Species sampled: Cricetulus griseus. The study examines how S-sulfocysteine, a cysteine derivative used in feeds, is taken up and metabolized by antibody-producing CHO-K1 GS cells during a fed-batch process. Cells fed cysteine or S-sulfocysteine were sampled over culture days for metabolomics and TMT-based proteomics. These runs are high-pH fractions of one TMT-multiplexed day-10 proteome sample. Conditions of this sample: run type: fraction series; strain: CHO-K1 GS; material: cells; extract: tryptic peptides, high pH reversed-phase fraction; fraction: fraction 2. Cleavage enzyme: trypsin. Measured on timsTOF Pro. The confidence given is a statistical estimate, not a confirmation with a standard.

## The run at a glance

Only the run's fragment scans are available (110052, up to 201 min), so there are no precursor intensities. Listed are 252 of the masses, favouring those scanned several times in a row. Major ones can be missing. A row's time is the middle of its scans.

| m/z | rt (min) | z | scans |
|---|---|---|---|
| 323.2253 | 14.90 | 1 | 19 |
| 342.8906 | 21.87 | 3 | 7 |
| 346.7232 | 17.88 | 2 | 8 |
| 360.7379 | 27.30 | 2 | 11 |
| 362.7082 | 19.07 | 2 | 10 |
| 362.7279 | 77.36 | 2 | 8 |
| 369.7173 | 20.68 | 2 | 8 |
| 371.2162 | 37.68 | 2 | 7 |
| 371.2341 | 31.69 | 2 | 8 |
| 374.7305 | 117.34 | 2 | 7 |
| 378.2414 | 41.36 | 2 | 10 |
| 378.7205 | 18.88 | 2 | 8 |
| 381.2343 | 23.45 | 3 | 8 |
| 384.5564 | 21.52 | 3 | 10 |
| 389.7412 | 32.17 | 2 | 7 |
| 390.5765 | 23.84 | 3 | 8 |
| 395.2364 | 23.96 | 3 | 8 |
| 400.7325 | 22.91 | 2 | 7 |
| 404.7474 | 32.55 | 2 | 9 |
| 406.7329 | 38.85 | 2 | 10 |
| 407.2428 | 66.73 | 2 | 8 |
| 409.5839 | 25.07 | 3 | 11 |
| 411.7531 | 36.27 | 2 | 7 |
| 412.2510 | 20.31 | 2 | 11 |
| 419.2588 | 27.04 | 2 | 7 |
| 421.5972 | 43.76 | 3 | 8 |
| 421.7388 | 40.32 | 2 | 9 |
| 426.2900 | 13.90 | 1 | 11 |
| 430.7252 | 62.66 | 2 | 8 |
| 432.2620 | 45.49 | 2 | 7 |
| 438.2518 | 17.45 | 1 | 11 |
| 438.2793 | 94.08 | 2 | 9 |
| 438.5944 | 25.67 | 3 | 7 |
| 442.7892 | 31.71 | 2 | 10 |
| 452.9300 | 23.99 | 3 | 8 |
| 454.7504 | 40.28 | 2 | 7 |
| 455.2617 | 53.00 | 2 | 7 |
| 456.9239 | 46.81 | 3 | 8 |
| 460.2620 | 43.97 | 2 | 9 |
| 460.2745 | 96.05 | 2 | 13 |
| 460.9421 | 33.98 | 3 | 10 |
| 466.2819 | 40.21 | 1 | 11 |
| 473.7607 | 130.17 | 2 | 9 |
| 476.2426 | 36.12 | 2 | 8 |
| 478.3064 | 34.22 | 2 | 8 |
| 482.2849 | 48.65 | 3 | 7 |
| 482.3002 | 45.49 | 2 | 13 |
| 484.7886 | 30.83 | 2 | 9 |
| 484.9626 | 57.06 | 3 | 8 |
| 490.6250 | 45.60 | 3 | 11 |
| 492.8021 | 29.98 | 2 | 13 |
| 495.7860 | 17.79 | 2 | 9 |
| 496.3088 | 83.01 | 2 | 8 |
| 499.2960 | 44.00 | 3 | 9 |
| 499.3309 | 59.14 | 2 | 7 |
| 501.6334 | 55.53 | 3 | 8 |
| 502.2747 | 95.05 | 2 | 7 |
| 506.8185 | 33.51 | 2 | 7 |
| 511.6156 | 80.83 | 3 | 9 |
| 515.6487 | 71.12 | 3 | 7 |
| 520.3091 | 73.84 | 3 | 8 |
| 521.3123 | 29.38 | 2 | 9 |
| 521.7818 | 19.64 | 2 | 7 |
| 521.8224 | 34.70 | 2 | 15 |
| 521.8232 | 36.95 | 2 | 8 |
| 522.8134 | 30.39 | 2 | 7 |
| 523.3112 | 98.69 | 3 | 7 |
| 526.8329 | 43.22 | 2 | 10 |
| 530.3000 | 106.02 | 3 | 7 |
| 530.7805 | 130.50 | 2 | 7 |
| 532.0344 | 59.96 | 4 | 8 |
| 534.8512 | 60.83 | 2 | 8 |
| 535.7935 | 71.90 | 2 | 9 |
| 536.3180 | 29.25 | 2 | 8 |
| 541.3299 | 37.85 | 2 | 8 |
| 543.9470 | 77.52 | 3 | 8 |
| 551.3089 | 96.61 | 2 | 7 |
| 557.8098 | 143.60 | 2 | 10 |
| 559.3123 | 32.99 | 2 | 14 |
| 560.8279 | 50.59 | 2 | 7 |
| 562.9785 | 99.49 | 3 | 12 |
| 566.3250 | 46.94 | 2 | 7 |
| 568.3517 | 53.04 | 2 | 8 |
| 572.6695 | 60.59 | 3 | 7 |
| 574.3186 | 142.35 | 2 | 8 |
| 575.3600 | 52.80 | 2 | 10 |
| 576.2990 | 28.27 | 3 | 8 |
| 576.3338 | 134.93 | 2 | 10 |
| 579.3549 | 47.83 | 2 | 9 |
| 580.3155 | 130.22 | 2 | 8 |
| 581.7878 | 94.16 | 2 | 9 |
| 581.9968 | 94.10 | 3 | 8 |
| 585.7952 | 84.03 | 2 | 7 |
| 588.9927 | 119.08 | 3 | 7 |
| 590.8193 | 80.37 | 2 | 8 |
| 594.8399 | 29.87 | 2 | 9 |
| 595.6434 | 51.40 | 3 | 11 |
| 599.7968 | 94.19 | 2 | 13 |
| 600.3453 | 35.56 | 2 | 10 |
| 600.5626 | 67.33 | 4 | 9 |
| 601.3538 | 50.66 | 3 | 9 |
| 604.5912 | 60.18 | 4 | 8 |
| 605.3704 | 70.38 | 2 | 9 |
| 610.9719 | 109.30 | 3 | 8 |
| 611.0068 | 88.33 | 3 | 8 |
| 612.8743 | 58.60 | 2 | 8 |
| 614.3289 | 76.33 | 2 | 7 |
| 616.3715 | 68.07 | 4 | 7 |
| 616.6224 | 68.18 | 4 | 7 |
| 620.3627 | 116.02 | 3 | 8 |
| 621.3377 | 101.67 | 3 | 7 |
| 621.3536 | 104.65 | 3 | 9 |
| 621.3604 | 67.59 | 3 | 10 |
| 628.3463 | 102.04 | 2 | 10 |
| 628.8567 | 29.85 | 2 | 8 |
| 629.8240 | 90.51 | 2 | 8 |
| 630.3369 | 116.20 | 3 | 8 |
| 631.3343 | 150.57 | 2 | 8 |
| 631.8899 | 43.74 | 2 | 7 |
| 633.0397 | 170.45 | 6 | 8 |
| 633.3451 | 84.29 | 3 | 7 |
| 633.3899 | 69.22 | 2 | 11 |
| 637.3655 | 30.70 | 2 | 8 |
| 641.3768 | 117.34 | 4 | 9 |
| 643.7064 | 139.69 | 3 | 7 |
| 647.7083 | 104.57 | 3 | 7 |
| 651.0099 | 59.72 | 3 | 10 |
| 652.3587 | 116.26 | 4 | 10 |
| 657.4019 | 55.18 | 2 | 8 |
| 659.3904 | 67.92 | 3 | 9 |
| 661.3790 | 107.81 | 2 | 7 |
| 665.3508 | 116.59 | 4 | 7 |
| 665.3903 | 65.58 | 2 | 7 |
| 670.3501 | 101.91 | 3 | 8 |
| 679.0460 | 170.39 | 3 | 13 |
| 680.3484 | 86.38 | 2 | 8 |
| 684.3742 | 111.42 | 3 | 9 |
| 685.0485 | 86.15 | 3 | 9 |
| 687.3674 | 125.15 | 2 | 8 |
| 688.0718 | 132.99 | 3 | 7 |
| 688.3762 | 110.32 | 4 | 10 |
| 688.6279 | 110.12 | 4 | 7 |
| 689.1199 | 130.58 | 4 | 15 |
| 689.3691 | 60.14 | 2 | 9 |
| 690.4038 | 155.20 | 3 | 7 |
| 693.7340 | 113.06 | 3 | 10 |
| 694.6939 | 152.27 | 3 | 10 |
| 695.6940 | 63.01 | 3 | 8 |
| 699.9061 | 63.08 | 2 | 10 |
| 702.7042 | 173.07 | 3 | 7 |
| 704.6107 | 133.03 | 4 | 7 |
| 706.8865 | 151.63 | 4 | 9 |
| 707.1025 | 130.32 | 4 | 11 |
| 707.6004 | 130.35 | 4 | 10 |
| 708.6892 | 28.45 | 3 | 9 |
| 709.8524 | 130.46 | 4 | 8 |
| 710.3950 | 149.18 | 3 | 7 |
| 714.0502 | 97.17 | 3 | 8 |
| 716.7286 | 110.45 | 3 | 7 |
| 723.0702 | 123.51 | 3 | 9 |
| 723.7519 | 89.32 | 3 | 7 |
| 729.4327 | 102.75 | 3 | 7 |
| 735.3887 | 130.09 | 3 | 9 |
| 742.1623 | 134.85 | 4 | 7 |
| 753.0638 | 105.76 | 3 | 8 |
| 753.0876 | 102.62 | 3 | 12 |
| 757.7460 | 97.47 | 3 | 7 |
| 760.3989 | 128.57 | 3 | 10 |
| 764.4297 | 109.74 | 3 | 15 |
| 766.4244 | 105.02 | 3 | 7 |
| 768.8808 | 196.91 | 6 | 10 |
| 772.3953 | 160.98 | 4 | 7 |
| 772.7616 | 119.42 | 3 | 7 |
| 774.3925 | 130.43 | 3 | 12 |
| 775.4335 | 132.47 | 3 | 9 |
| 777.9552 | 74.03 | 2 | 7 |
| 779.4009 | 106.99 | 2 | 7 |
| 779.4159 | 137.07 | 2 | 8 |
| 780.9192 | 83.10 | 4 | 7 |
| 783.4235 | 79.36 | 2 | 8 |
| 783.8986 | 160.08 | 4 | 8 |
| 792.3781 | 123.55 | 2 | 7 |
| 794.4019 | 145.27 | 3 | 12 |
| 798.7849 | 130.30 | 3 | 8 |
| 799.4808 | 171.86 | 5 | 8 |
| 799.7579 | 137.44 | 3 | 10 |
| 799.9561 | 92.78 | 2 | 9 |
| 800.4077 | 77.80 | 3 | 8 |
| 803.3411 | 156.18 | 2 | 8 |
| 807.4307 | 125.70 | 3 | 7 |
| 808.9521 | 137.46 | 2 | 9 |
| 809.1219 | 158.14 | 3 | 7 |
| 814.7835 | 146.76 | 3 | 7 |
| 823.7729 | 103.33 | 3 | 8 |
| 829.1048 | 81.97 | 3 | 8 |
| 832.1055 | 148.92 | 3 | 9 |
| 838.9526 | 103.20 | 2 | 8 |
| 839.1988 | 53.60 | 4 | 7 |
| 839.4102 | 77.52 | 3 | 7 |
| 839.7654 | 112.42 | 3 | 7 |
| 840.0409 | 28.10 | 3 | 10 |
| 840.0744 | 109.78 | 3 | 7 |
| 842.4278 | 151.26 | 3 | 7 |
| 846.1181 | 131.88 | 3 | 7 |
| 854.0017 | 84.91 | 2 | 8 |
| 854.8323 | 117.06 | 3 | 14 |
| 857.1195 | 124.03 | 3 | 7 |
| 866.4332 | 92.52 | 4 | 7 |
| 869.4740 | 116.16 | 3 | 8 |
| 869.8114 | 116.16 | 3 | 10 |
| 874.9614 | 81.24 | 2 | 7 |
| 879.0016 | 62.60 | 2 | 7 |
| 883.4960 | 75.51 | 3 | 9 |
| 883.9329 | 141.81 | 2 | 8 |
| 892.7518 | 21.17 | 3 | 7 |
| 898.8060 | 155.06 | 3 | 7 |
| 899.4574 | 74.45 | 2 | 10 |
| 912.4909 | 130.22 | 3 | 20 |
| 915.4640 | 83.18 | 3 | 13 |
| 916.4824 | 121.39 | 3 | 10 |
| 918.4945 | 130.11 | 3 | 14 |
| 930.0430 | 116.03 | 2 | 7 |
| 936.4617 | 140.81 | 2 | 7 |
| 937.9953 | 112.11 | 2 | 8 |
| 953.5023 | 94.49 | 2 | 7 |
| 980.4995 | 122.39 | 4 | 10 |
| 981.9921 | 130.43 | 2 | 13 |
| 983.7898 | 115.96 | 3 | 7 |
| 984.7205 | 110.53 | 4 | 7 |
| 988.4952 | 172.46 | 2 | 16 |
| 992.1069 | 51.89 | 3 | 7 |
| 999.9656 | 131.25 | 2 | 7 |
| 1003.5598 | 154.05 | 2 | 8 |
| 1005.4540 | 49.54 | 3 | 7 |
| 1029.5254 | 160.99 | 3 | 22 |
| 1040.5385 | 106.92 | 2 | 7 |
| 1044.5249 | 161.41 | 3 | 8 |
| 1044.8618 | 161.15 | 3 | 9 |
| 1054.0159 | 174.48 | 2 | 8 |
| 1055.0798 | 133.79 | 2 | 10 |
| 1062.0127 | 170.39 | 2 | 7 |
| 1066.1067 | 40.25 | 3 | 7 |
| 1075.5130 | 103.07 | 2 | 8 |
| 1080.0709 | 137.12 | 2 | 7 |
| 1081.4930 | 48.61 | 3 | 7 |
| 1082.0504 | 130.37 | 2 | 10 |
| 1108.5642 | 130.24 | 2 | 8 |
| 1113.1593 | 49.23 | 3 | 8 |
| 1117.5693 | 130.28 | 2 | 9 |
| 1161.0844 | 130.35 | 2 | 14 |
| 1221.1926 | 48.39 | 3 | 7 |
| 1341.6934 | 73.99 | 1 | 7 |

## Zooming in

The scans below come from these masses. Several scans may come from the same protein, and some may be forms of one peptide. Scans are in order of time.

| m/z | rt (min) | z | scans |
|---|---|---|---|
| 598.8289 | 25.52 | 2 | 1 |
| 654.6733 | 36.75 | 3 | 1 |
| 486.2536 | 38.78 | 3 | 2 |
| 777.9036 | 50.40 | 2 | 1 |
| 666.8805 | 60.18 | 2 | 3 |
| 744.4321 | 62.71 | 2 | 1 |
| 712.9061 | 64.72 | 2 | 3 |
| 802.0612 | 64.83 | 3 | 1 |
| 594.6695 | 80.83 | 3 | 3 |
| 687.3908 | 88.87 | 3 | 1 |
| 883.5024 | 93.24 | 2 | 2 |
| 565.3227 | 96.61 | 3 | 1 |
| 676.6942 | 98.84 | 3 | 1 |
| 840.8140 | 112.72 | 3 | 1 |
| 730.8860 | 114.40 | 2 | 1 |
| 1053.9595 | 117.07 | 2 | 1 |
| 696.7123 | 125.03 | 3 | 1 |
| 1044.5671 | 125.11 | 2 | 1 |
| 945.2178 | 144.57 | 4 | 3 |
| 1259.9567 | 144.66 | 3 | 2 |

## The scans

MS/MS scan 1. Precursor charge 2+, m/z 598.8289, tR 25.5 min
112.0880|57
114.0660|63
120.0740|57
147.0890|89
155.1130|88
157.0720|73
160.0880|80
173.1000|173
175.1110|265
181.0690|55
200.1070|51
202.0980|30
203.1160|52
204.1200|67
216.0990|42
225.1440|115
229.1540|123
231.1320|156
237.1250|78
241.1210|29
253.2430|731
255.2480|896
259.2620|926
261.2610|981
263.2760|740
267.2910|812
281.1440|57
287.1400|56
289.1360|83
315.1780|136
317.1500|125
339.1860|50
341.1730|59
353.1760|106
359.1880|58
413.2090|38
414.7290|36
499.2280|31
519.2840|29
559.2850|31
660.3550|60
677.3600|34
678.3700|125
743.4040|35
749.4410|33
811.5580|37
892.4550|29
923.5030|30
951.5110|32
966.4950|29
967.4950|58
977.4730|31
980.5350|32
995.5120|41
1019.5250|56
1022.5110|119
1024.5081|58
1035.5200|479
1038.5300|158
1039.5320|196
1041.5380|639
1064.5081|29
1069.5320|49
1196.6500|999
Annotation: 112.0880 -> imm(R-NH3), 315.1780 -> y3-H2O, 339.1860 -> y7^2, 519.2840 -> y5, 660.3550 -> b5-H2O, 677.3600 -> y7, 678.3700 -> b5, 951.5110 -> b8
Plausible peptides:
  (+304.21)-GASGTVSSAR - good, 90%
Source protein: Receptor-interacting serine/threonine-protein kinase 2 (Ripk2, A0A061IJA8)

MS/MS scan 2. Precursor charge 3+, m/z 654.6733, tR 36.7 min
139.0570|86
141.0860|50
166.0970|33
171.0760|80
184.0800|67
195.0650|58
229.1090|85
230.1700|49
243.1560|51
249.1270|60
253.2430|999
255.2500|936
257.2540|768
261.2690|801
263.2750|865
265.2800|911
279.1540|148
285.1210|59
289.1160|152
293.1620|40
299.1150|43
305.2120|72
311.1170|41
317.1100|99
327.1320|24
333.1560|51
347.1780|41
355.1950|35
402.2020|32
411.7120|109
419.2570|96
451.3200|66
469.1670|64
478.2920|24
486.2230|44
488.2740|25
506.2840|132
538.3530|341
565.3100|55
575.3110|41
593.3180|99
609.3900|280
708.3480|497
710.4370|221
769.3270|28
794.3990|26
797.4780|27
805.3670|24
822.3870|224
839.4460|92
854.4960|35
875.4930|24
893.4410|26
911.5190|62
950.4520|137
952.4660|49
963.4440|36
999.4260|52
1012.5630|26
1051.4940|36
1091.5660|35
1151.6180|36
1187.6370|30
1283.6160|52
Annotation: 305.2120 -> cleaved tag, 317.1100 -> internal-SDN, 419.2570 -> b1, 451.3200 -> y1, 478.2920 -> a2, 488.2740 -> b2-H2O, 506.2840 -> b2, 538.3530 -> y2, 575.3110 -> b3-H2O, 593.3180 -> b3, 609.3900 -> y3, 708.3480 -> b4, 710.4370 -> y4, 794.3990 -> a5, 797.4780 -> y5, 805.3670 -> b5-NH3, 822.3870 -> b5, 854.4960 -> y6, 911.5190 -> y7, 950.4520 -> b6, 1012.5630 -> y8, 1051.4940 -> b7
Plausible peptides:
  (+304.21)-NSSDNQTGGSTASK(+304.21) - firm, 99%
Source protein: RNA helicase (Ddx3x, G3GSH5)

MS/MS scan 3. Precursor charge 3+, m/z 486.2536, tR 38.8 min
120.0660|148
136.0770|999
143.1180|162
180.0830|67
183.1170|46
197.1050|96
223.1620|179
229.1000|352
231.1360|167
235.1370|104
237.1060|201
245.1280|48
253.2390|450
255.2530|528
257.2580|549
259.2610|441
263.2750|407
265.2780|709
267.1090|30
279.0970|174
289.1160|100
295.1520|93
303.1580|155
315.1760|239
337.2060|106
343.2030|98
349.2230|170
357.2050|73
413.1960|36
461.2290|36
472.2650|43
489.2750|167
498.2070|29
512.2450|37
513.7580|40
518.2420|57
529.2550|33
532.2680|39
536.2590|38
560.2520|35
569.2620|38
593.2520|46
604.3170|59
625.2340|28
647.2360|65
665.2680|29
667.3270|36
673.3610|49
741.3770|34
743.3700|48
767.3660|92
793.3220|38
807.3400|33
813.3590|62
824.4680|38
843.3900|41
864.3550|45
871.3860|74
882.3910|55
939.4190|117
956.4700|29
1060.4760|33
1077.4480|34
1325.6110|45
Annotation: 136.0770 -> imm(Y), 245.1280 -> y2-NH3, 489.2750 -> y5, 673.3610 -> b4-NH3, 767.3660 -> y7, 882.3910 -> y8, 939.4190 -> y9
Plausible peptides:
  (+304.21)-GRGDYDGIGSR - good, 90%
Source protein: RNA helicase (Ddx3x, G3GSH5)

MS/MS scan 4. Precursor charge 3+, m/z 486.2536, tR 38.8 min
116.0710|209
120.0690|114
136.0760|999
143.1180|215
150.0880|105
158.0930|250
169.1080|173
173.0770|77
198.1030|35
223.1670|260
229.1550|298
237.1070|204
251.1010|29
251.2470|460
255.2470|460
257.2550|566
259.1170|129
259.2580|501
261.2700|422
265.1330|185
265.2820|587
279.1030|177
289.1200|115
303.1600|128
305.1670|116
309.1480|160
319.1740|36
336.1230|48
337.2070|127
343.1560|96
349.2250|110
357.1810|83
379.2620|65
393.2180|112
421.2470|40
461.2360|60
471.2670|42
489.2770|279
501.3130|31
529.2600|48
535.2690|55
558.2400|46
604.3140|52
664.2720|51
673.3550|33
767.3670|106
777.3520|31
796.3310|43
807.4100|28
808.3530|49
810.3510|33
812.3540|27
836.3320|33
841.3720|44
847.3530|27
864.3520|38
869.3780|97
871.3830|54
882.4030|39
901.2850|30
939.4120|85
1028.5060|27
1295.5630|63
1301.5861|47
Same precursor as scan 3 and at about the same time. Shared peaks include that scan's y5, y7, y8 and y9.
Annotation: 136.0760 -> imm(Y), 158.0930 -> y1-NH3, 319.1740 -> y3, 471.2670 -> y5-H2O, 489.2770 -> y5, 501.3130 -> b2-NH3, 604.3140 -> y6, 673.3550 -> b4-NH3, 767.3670 -> y7, 882.4030 -> y8, 939.4120 -> y9
Plausible peptides:
  (+304.21)-GRGDYDGIGSR - firm, 99%
Source protein: RNA helicase (Ddx3x, G3GSH5)

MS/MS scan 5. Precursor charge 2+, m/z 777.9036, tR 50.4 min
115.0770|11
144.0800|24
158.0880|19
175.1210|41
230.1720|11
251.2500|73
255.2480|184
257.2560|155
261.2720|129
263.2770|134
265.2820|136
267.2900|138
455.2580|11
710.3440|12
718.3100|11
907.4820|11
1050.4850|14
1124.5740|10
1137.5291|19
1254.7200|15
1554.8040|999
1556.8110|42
Annotation: 175.1210 -> y1, 907.4820 -> b8, 1050.4850 -> y12, 1137.5291 -> y13, 1554.8040 -> precursor
Plausible peptides:
  (+304.21)-LSSGGGGSSETVGR - good, 90%
Source protein: Rho guanine nucleotide exchange factor 17 (Arhgef17, A0A8C2M241)

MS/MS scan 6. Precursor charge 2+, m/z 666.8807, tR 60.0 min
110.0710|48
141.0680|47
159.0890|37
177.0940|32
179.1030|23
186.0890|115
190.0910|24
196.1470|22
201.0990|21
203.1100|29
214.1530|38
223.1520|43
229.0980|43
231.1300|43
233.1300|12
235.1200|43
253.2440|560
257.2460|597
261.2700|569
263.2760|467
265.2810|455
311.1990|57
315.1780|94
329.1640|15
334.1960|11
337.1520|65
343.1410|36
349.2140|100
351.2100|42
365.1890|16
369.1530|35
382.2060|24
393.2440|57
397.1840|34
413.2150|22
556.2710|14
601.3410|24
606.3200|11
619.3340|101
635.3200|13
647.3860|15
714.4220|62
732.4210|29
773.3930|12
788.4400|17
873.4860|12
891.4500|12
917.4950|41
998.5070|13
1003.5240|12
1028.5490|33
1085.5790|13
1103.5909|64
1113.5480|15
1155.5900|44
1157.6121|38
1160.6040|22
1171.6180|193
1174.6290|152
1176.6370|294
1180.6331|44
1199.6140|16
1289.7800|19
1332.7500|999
Annotation: 601.3410 -> y5, 619.3340 -> b4, 714.4220 -> y6, 732.4210 -> b5, 917.4950 -> b7, 1332.7500 -> precursor
Plausible peptides:
  (+304.21)-GGAEIGQQIR - speculative, 25%
  other - fair, 75%
Source protein: RNA helicase (Ddx3x, G3GSH5), if the peptide is right

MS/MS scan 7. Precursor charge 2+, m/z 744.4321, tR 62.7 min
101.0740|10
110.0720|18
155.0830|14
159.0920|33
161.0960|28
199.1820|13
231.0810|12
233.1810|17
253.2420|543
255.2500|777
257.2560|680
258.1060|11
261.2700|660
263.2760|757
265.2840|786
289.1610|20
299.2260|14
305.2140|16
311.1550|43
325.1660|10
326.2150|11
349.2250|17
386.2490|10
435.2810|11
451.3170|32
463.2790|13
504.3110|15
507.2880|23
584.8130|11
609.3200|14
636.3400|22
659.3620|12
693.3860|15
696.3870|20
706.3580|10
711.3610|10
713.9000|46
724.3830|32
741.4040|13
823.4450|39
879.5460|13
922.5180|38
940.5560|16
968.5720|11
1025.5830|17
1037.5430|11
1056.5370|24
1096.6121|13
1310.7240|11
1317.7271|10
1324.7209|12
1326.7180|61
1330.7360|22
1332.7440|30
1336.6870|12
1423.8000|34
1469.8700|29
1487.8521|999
Annotation: 305.2140 -> cleaved tag, 435.2810 -> a2, 451.3170 -> y1, 463.2790 -> b2, 696.3870 -> a5, 706.3580 -> b5-H2O, 724.3830 -> b5, 823.4450 -> b6, 922.5180 -> b7, 1025.5830 -> y7, 1037.5430 -> b8, 1096.6121 -> y8, 1487.8521 -> precursor
Plausible peptides:
  (+304.21)-SASSSVVDK(+304.21) - good, 90%
Source protein: Tyrosine-protein phosphatase non-receptor type 12 (Ptpn12, A0A9J7F2A0)

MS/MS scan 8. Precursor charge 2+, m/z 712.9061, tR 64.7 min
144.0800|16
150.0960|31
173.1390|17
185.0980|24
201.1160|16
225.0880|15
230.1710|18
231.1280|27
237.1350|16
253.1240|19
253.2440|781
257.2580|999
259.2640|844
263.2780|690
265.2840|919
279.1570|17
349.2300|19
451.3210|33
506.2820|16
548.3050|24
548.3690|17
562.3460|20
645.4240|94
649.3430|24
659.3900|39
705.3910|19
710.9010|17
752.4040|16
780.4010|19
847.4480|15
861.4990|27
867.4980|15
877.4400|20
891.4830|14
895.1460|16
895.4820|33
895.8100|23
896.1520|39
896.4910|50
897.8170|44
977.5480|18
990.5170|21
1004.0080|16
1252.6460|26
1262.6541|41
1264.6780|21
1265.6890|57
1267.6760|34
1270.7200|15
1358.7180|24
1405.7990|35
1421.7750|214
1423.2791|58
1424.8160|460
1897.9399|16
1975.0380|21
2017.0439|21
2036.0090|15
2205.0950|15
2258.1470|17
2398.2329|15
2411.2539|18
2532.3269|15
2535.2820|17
Annotation: 451.3210 -> y1, 548.3050 -> b2, 548.3690 -> y2, 645.4240 -> y3, 649.3430 -> b3, 780.4010 -> b4, 877.4400 -> b5
Plausible peptides:
  (+304.21)-QDTMPPK(+304.21) - speculative, 35%
  other - fair, 65%
Source protein: RNA helicase (Ddx3x, G3GSH5), if the peptide is right

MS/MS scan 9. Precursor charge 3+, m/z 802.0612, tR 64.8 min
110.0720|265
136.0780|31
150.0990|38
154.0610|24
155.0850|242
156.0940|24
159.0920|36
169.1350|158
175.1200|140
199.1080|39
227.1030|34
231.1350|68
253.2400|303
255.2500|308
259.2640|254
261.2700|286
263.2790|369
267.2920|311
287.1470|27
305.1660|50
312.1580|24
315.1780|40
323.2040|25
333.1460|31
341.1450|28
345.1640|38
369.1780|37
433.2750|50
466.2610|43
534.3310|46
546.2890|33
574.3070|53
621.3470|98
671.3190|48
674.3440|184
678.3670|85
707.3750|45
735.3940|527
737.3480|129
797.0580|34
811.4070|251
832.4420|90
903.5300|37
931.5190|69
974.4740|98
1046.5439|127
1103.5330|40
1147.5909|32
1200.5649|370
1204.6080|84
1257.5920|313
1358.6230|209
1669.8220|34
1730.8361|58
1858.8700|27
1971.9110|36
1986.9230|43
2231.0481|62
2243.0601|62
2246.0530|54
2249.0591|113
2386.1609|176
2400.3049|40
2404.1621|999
Annotation: 110.0720 -> imm(H), 136.0780 -> imm(Y), 175.1200 -> y1, 199.1080 -> internal-PE-CO, 227.1030 -> internal-PE, 312.1580 -> internal-PVD, 369.1780 -> internal-GPVD, 433.2750 -> b1, 534.3310 -> b2, 546.2890 -> y4, 621.3470 -> b3, 671.3190 -> y11-NH3^2, 674.3440 -> y5, 678.3670 -> b4, 735.3940 -> b5, 737.3480 -> y12^2, 811.4070 -> y6, 832.4420 -> b6, 931.5190 -> b7, 974.4740 -> y7, 1046.5439 -> b8, 1103.5330 -> y8, 1147.5909 -> b9, 1200.5649 -> y9, 1204.6080 -> b10, 1257.5920 -> y10, 1358.6230 -> y11, 1730.8361 -> b14, 1858.8700 -> b15, 1971.9110 -> y18, 2404.1621 -> precursor
Plausible peptides:
  (+304.21)-QTSGGPVDTGPEYHQELER - firm, 99%
Source protein: ATP synthase peripheral stalk subunit F6, mitochondrial (I79_011928, G3HMG7)

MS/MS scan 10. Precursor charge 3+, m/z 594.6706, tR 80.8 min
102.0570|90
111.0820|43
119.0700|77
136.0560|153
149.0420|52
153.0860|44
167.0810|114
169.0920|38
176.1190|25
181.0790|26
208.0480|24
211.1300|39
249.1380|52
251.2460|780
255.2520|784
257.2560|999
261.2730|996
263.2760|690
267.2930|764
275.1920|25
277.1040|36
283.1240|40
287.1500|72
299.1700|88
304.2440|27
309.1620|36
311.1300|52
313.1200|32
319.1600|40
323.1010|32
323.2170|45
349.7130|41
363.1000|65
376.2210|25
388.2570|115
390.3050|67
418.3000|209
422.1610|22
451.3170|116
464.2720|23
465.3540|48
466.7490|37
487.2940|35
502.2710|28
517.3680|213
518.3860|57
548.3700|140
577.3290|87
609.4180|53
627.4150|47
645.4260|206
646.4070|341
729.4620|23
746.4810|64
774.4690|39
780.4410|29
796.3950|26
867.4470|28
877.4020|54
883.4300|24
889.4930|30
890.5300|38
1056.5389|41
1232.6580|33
Annotation: 323.2170 -> y3^2, 390.3050 -> a1, 418.3000 -> b1, 451.3170 -> y1, 517.3680 -> b2, 548.3700 -> y2, 627.4150 -> y3-H2O, 645.4260 -> y3, 646.4070 -> b3, 774.4690 -> b4, 889.4930 -> b5
Plausible peptides:
  (+304.21)-IVEQDTM(+15.99)PPK(+304.21) - firm, 99%
Source protein: RNA helicase (Ddx3x, G3GSH5)

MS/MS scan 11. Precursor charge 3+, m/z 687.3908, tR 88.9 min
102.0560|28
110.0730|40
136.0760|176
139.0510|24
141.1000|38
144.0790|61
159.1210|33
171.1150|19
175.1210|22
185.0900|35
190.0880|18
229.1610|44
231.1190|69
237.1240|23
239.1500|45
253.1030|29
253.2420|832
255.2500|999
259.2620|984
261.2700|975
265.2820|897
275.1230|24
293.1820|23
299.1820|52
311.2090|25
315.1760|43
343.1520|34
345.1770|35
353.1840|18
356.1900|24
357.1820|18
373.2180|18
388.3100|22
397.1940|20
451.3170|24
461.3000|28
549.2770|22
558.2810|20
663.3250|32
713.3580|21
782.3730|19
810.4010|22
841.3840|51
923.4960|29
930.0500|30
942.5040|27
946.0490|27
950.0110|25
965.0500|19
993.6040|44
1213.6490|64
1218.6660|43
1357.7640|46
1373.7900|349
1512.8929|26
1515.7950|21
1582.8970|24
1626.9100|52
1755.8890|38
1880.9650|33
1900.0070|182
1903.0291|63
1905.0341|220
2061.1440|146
Annotation: 102.0560 -> imm(E), 136.0760 -> imm(Y), 175.1210 -> y1, 356.1900 -> y3-NH3, 373.2180 -> y3, 549.2770 -> b2, 841.3840 -> b4, 993.6040 -> y6, 1626.9100 -> y11
Plausible peptides:
  (+304.21)-EDYELISTK(+304.21)PTR - good, 90%
Source protein: Receptor-interacting serine/threonine-protein kinase 2 (Ripk2, A0A061IJA8)

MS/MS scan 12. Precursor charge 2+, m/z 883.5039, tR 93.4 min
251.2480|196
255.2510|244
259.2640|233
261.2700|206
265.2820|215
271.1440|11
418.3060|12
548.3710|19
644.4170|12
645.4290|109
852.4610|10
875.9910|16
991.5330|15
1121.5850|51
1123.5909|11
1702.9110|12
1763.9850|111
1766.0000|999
Against scan 10, this peptide measures about 16.00 Da lighter. Recurring here: scan 10's b1, y2 and y3.
Annotation: 418.3060 -> b1, 548.3710 -> y2, 645.4290 -> y3, 1121.5850 -> b7, 1766.0000 -> precursor
Plausible peptides:
  (+304.21)-IVEQDTMPPK(+304.21) - good, 90%
Source protein: RNA helicase (Ddx3x, G3GSH5)

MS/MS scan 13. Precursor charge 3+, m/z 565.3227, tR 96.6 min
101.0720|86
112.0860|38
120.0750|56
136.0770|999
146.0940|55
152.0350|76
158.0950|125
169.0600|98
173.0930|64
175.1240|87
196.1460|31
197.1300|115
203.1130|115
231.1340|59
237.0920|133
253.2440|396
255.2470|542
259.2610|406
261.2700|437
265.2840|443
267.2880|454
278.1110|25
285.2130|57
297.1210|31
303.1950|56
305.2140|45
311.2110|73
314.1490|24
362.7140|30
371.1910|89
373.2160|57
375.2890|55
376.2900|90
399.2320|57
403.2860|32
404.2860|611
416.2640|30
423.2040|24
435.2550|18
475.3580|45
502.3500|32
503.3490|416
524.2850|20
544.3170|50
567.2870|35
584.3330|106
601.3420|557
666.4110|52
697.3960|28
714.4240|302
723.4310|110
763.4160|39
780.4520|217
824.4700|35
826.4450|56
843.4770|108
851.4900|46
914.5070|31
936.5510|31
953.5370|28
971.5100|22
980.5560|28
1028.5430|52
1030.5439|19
Annotation: 101.0720 -> imm(Q), 112.0860 -> imm(R-NH3), 136.0770 -> imm(Y), 158.0950 -> y1-NH3, 278.1110 -> internal-YGG, 305.2140 -> cleaved tag, 371.1910 -> internal-GAEI, 376.2900 -> a1, 399.2320 -> y3-NH3, 404.2860 -> b1, 416.2640 -> y3, 475.3580 -> a2, 503.3490 -> b2, 544.3170 -> y4, 601.3420 -> y5, 666.4110 -> b3, 697.3960 -> y6-NH3, 714.4240 -> y6, 723.4310 -> b4, 780.4520 -> b5, 826.4450 -> y7-NH3, 843.4770 -> y7, 851.4900 -> b6, 914.5070 -> y8, 971.5100 -> y9, 1028.5430 -> y10
Plausible peptides:
  (+304.21)-VVYGGAEIGQQIR - firm, 99%
Source protein: RNA helicase (Ddx3x, G3GSH5)

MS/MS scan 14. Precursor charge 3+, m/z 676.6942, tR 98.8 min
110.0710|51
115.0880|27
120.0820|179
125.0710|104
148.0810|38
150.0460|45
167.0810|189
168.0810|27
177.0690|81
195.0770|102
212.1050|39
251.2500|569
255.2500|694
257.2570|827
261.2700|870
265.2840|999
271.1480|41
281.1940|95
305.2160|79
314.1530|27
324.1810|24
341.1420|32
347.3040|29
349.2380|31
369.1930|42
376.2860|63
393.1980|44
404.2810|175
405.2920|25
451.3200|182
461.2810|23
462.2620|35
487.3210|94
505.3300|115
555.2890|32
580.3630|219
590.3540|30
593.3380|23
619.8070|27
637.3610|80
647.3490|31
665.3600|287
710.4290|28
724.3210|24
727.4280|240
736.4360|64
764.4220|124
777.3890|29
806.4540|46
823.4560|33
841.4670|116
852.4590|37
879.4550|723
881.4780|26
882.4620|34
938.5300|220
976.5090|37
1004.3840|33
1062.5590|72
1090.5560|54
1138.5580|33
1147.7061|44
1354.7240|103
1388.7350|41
Annotation: 120.0820 -> imm(F), 305.2160 -> cleaved tag, 376.2860 -> a1, 404.2810 -> b1, 451.3200 -> y1, 487.3210 -> b2-H2O, 505.3300 -> b2, 580.3630 -> y2, 637.3610 -> a3, 647.3490 -> b3-H2O, 665.3600 -> b3, 727.4280 -> y3, 736.4360 -> a4, 764.4220 -> b4, 823.4560 -> y4-H2O, 841.4670 -> y4, 879.4550 -> b5, 938.5300 -> y5, 976.5090 -> b6, 1062.5590 -> a7, 1090.5560 -> b7
Plausible peptides:
  (+304.21)-VTC(+57.02)VDPNPNFEK(+304.21) - firm, 99%
Source protein: Methyltransferase-like protein 7A (Tmt1a, G3IFM4)

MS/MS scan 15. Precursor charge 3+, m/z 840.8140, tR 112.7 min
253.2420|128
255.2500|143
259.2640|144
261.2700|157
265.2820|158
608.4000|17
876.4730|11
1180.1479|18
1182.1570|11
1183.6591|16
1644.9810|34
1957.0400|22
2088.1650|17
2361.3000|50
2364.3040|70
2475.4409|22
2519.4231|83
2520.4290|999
Annotation: 608.4000 -> y8^2, 876.4730 -> b6, 1644.9810 -> y12, 1957.0400 -> b16, 2088.1650 -> y17, 2520.4290 -> precursor
Plausible peptides:
  (+304.21)-QATVGDVNTDRPGLLDLK(+304.21) - tentative, 60%
  other - tentative, 40%
Source protein: Acyl-CoA-binding protein (Dbi, A0A8C2MBS2), if the peptide is right

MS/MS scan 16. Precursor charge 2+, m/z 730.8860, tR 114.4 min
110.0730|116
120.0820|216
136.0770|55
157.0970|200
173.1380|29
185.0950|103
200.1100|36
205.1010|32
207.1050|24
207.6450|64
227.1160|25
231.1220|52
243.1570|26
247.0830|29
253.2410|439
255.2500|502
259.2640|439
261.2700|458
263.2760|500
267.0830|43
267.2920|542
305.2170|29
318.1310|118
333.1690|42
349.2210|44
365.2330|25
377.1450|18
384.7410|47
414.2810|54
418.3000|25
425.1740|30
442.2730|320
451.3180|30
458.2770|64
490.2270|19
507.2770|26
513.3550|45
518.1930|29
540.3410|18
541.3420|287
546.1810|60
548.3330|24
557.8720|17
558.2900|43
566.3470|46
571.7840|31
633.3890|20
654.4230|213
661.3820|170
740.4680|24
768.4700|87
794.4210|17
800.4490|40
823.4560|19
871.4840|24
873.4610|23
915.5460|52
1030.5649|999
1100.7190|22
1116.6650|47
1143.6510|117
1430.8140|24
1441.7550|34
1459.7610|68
Annotation: 110.0730 -> imm(H), 120.0820 -> imm(F), 305.2170 -> cleaved tag, 318.1310 -> y3, 377.1450 -> internal-NFD, 414.2810 -> a1, 442.2730 -> b1, 458.2770 -> b5^2, 490.2270 -> internal-INFD, 507.2770 -> b6-NH3^2, 513.3550 -> a2, 541.3420 -> b2, 654.4230 -> b3, 768.4700 -> b4, 915.5460 -> b5, 1030.5649 -> b6, 1143.6510 -> b7
Plausible peptides:
  (+304.21)-HVINFDLPSD - firm, 99%
Source protein: RNA helicase (Ddx3x, G3GSH5)

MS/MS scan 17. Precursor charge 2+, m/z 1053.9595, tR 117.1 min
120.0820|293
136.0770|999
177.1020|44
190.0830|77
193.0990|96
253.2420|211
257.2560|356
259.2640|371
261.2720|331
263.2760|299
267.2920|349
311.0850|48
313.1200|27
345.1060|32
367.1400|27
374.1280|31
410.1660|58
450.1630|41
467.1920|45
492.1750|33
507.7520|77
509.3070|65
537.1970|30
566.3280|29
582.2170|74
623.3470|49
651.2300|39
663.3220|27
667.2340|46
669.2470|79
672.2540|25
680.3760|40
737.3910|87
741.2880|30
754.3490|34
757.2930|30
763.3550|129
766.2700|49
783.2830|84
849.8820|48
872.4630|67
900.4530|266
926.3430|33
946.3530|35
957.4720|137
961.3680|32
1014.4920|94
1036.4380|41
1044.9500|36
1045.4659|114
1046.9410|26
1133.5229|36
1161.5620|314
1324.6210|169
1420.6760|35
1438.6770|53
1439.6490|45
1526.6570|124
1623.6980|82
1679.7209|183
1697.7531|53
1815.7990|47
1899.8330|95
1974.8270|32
Annotation: 120.0820 -> imm(F), 136.0770 -> imm(Y), 190.0830 -> y2, 374.1280 -> internal-NSDG, 410.1660 -> y4, 450.1630 -> y5-NH3, 467.1920 -> y5, 509.3070 -> b2, 566.3280 -> b3, 582.2170 -> y6, 623.3470 -> b4, 651.2300 -> y7-H2O, 669.2470 -> y7, 680.3760 -> b5, 737.3910 -> b6, 766.2700 -> y8-NH3, 783.2830 -> y8, 872.4630 -> a7, 900.4530 -> b7, 946.3530 -> y9, 957.4720 -> b8, 1014.4920 -> b9, 1044.9500 -> precursor-H2O^2, 1045.4659 -> precursor-NH3^2, 1161.5620 -> b10, 1324.6210 -> b11, 1420.6760 -> b12-H2O, 1438.6770 -> b12, 1623.6980 -> b14-NH3, 1679.7209 -> b15-H2O, 1697.7531 -> b15, 1899.8330 -> b17-H2O, 1974.8270 -> b18
Plausible peptides:
  (+304.21)-GFGGGGYGGFYNSDGYGGN - firm, 99%
Source protein: RNA helicase (Ddx3x, G3GSH5)

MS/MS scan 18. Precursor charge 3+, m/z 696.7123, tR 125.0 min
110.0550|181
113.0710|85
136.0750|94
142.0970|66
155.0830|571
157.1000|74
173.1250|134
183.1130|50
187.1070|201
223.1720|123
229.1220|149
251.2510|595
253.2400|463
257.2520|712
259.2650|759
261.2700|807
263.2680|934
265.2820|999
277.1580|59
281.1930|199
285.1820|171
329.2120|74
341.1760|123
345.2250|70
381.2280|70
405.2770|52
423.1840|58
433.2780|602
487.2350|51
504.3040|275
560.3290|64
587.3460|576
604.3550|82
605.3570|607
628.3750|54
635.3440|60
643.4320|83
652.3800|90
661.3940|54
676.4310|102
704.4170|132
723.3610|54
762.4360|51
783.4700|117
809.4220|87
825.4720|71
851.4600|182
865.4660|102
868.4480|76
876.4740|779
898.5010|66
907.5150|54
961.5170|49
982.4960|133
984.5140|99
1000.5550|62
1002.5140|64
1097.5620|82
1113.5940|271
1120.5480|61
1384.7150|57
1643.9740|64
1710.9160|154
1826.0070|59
Annotation: 229.1220 -> y2-H2O, 405.2770 -> a1, 433.2780 -> b1, 504.3040 -> b2, 587.3460 -> b3-H2O, 605.3570 -> b3, 676.4310 -> a4, 704.4170 -> b4, 783.4700 -> y7, 876.4740 -> b6, 898.5010 -> y8, 1113.5940 -> y10, 1384.7150 -> y13, 1710.9160 -> b14-H2O
Plausible peptides:
  (+304.21)-QATVGDVNTDRPGLLDL - firm, 99%
Source protein: Acyl-CoA-binding protein (Dbi, A0A8C2MBS2)

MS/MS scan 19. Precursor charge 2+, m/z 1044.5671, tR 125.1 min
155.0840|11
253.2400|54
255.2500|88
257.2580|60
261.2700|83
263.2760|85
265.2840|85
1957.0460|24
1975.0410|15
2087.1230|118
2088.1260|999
Annotation: 1957.0460 -> b16, 2088.1260 -> precursor
Plausible peptides:
  (+304.21)-QATVGDVNTDRPGLLDL - tentative, 60%
  other - tentative, 40%
Source protein: Acyl-CoA-binding protein (Dbi, A0A8C2MBS2), if the peptide is right

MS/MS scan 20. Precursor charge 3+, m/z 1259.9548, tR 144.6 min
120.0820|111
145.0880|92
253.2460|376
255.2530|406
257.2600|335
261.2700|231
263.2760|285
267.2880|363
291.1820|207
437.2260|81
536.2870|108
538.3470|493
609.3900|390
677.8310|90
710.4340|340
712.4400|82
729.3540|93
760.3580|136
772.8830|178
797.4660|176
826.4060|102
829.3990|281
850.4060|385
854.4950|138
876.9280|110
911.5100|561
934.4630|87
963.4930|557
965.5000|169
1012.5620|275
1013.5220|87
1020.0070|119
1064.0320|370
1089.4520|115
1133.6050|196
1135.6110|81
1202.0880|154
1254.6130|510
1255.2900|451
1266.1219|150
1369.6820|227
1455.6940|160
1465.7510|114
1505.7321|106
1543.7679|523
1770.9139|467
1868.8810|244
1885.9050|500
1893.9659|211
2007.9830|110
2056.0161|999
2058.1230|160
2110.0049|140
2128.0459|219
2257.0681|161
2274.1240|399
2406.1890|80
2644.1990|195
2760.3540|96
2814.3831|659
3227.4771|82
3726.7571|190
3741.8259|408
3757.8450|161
Compared with scan 2, the neutral mass is about 1815.84 Da heavier. Recurring here: that scan's y2, y3, y4, y5, y6, y7 and y8.
Annotation: 120.0820 -> imm(F), 536.2870 -> b5, 538.3470 -> y2, 609.3900 -> y3, 710.4340 -> y4, 797.4660 -> y5, 826.4060 -> b15^2, 829.3990 -> y14^2, 850.4060 -> b8, 854.4950 -> y6, 876.9280 -> y15-H2O^2, 911.5100 -> y7, 934.4630 -> y16-H2O^2, 963.4930 -> b9, 1012.5620 -> y8, 1020.0070 -> y18-NH3^2, 1064.0320 -> y19^2, 1133.6050 -> b11, 1369.6820 -> y11, 1543.7679 -> y13, 1770.9139 -> y15, 1868.8810 -> y16-NH3, 1885.9050 -> y16, 2007.9830 -> b19, 2056.0161 -> y18, 2110.0049 -> y19-NH3, 2257.0681 -> y20-NH3, 2274.1240 -> y20
Plausible peptides:
  (+42.01)-SHVAVENALGLDQQFAGLDLNSSDNQTGGSTASK(+304.21) - firm, 99%
Source protein: RNA helicase (Ddx3x, G3GSH5)

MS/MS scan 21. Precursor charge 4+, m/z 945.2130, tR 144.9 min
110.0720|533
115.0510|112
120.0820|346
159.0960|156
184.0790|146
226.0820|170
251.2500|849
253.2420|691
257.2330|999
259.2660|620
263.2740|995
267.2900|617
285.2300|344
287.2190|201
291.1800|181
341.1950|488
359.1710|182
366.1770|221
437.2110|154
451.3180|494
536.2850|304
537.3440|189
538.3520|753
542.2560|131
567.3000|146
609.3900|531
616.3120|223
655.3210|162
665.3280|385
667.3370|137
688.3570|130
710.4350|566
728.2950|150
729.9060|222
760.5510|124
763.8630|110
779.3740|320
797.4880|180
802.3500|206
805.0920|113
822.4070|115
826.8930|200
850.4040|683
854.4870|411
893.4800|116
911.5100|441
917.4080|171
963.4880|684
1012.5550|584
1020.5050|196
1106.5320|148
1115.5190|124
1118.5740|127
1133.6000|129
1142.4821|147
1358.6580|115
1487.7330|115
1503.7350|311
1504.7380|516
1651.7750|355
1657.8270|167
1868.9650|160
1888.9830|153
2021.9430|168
The same neutral mass as scan 20, at another charge and at about the same time. Shared peaks include scan 20's b9, b11, y2, y3, y4, y6, y7 and y8.
Annotation: 110.0720 -> imm(H), 115.0510 -> internal-GG, 120.0820 -> imm(F), 366.1770 -> b3, 437.2110 -> b4, 451.3180 -> y1, 536.2850 -> b5, 538.3520 -> y2, 567.3000 -> b11^2, 609.3900 -> y3, 616.3120 -> b12-NH3^2, 665.3280 -> b6, 710.4350 -> y4, 763.8630 -> y13-NH3^2, 779.3740 -> b7, 822.4070 -> a8, 850.4040 -> b8, 854.4870 -> y6, 911.5100 -> y7, 963.4880 -> b9, 1012.5550 -> y8, 1020.5050 -> b10, 1133.6000 -> b11, 1358.6580 -> b13-H2O, 1487.7330 -> b14-NH3, 1504.7380 -> b14
Plausible peptides:
  (+42.01)-SHVAVENALGLDQQFAGLDLNSSDNQTGGSTASK(+304.21) - firm, 99%
Source protein: RNA helicase (Ddx3x, G3GSH5)

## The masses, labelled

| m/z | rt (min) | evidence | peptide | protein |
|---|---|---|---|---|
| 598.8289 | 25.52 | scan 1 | (+304.21)-GASGTVSSAR | Ripk2 |
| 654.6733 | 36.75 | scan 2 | (+304.21)-NSSDNQTGGSTASK(+304.21) | Ddx3x |
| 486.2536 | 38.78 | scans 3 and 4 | (+304.21)-GRGDYDGIGSR | Ddx3x |
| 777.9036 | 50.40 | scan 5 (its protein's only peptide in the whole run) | (+304.21)-LSSGGGGSSETVGR | Arhgef17 (rests on one peptide) |
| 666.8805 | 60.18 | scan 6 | (+304.21)-GGAEIGQQIR (only a guess) | Ddx3x, if the peptide is right |
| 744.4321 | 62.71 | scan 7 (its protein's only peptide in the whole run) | (+304.21)-SASSSVVDK(+304.21) | Ptpn12 (rests on one peptide) |
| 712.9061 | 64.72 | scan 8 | (+304.21)-QDTMPPK(+304.21) (only a guess) | Ddx3x, if the peptide is right |
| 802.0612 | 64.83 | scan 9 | (+304.21)-QTSGGPVDTGPEYHQELER | ATP synthase peripheral stalk subunit F6, mitochondrial (G3HMG7) |
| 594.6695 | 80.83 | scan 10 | (+304.21)-IVEQDTM(+15.99)PPK(+304.21) | Ddx3x |
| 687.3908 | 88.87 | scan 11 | (+304.21)-EDYELISTK(+304.21)PTR | Ripk2 |
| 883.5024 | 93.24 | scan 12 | (+304.21)-IVEQDTMPPK(+304.21) | Ddx3x |
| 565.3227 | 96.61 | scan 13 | (+304.21)-VVYGGAEIGQQIR | Ddx3x |
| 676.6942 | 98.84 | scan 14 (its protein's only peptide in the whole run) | (+304.21)-VTC(+57.02)VDPNPNFEK(+304.21) | Tmt1a (rests on one peptide) |
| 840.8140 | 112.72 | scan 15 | (+304.21)-QATVGDVNTDRPGLLDLK(+304.21) (uncertain) | Dbi, if the peptide is right |
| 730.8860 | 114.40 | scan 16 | (+304.21)-HVINFDLPSD | Ddx3x |
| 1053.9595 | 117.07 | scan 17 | (+304.21)-GFGGGGYGGFYNSDGYGGN | Ddx3x |
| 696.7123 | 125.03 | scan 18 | (+304.21)-QATVGDVNTDRPGLLDL | Dbi |
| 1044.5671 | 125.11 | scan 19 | (+304.21)-QATVGDVNTDRPGLLDL (uncertain) | Dbi, if the peptide is right |
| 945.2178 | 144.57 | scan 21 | (+42.01)-SHVAVENALGLDQQFAGLDLNSSDNQTGGSTASK(+304.21) | Ddx3x |
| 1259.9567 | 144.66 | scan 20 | (+42.01)-SHVAVENALGLDQQFAGLDLNSSDNQTGGSTASK(+304.21) | Ddx3x |

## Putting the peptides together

- Scans 1 and 11: 2 peptides of Receptor-interacting serine/threonine-protein kinase 2 (Ripk2, A0A061IJA8). These scans cover residues 27-36 and 471-482 of its 539 residues.
- Scans 2, 3, 4, 10, 12, 13, 16, 17, 20 and 21: 7 peptides of RNA helicase (Ddx3x, G3GSH5). These scans cover residues 2-35, 100-110, 299-311, 364-373, 512-521 and 633-651 of its 662 residues. Scans 6 and 8 may belong here too.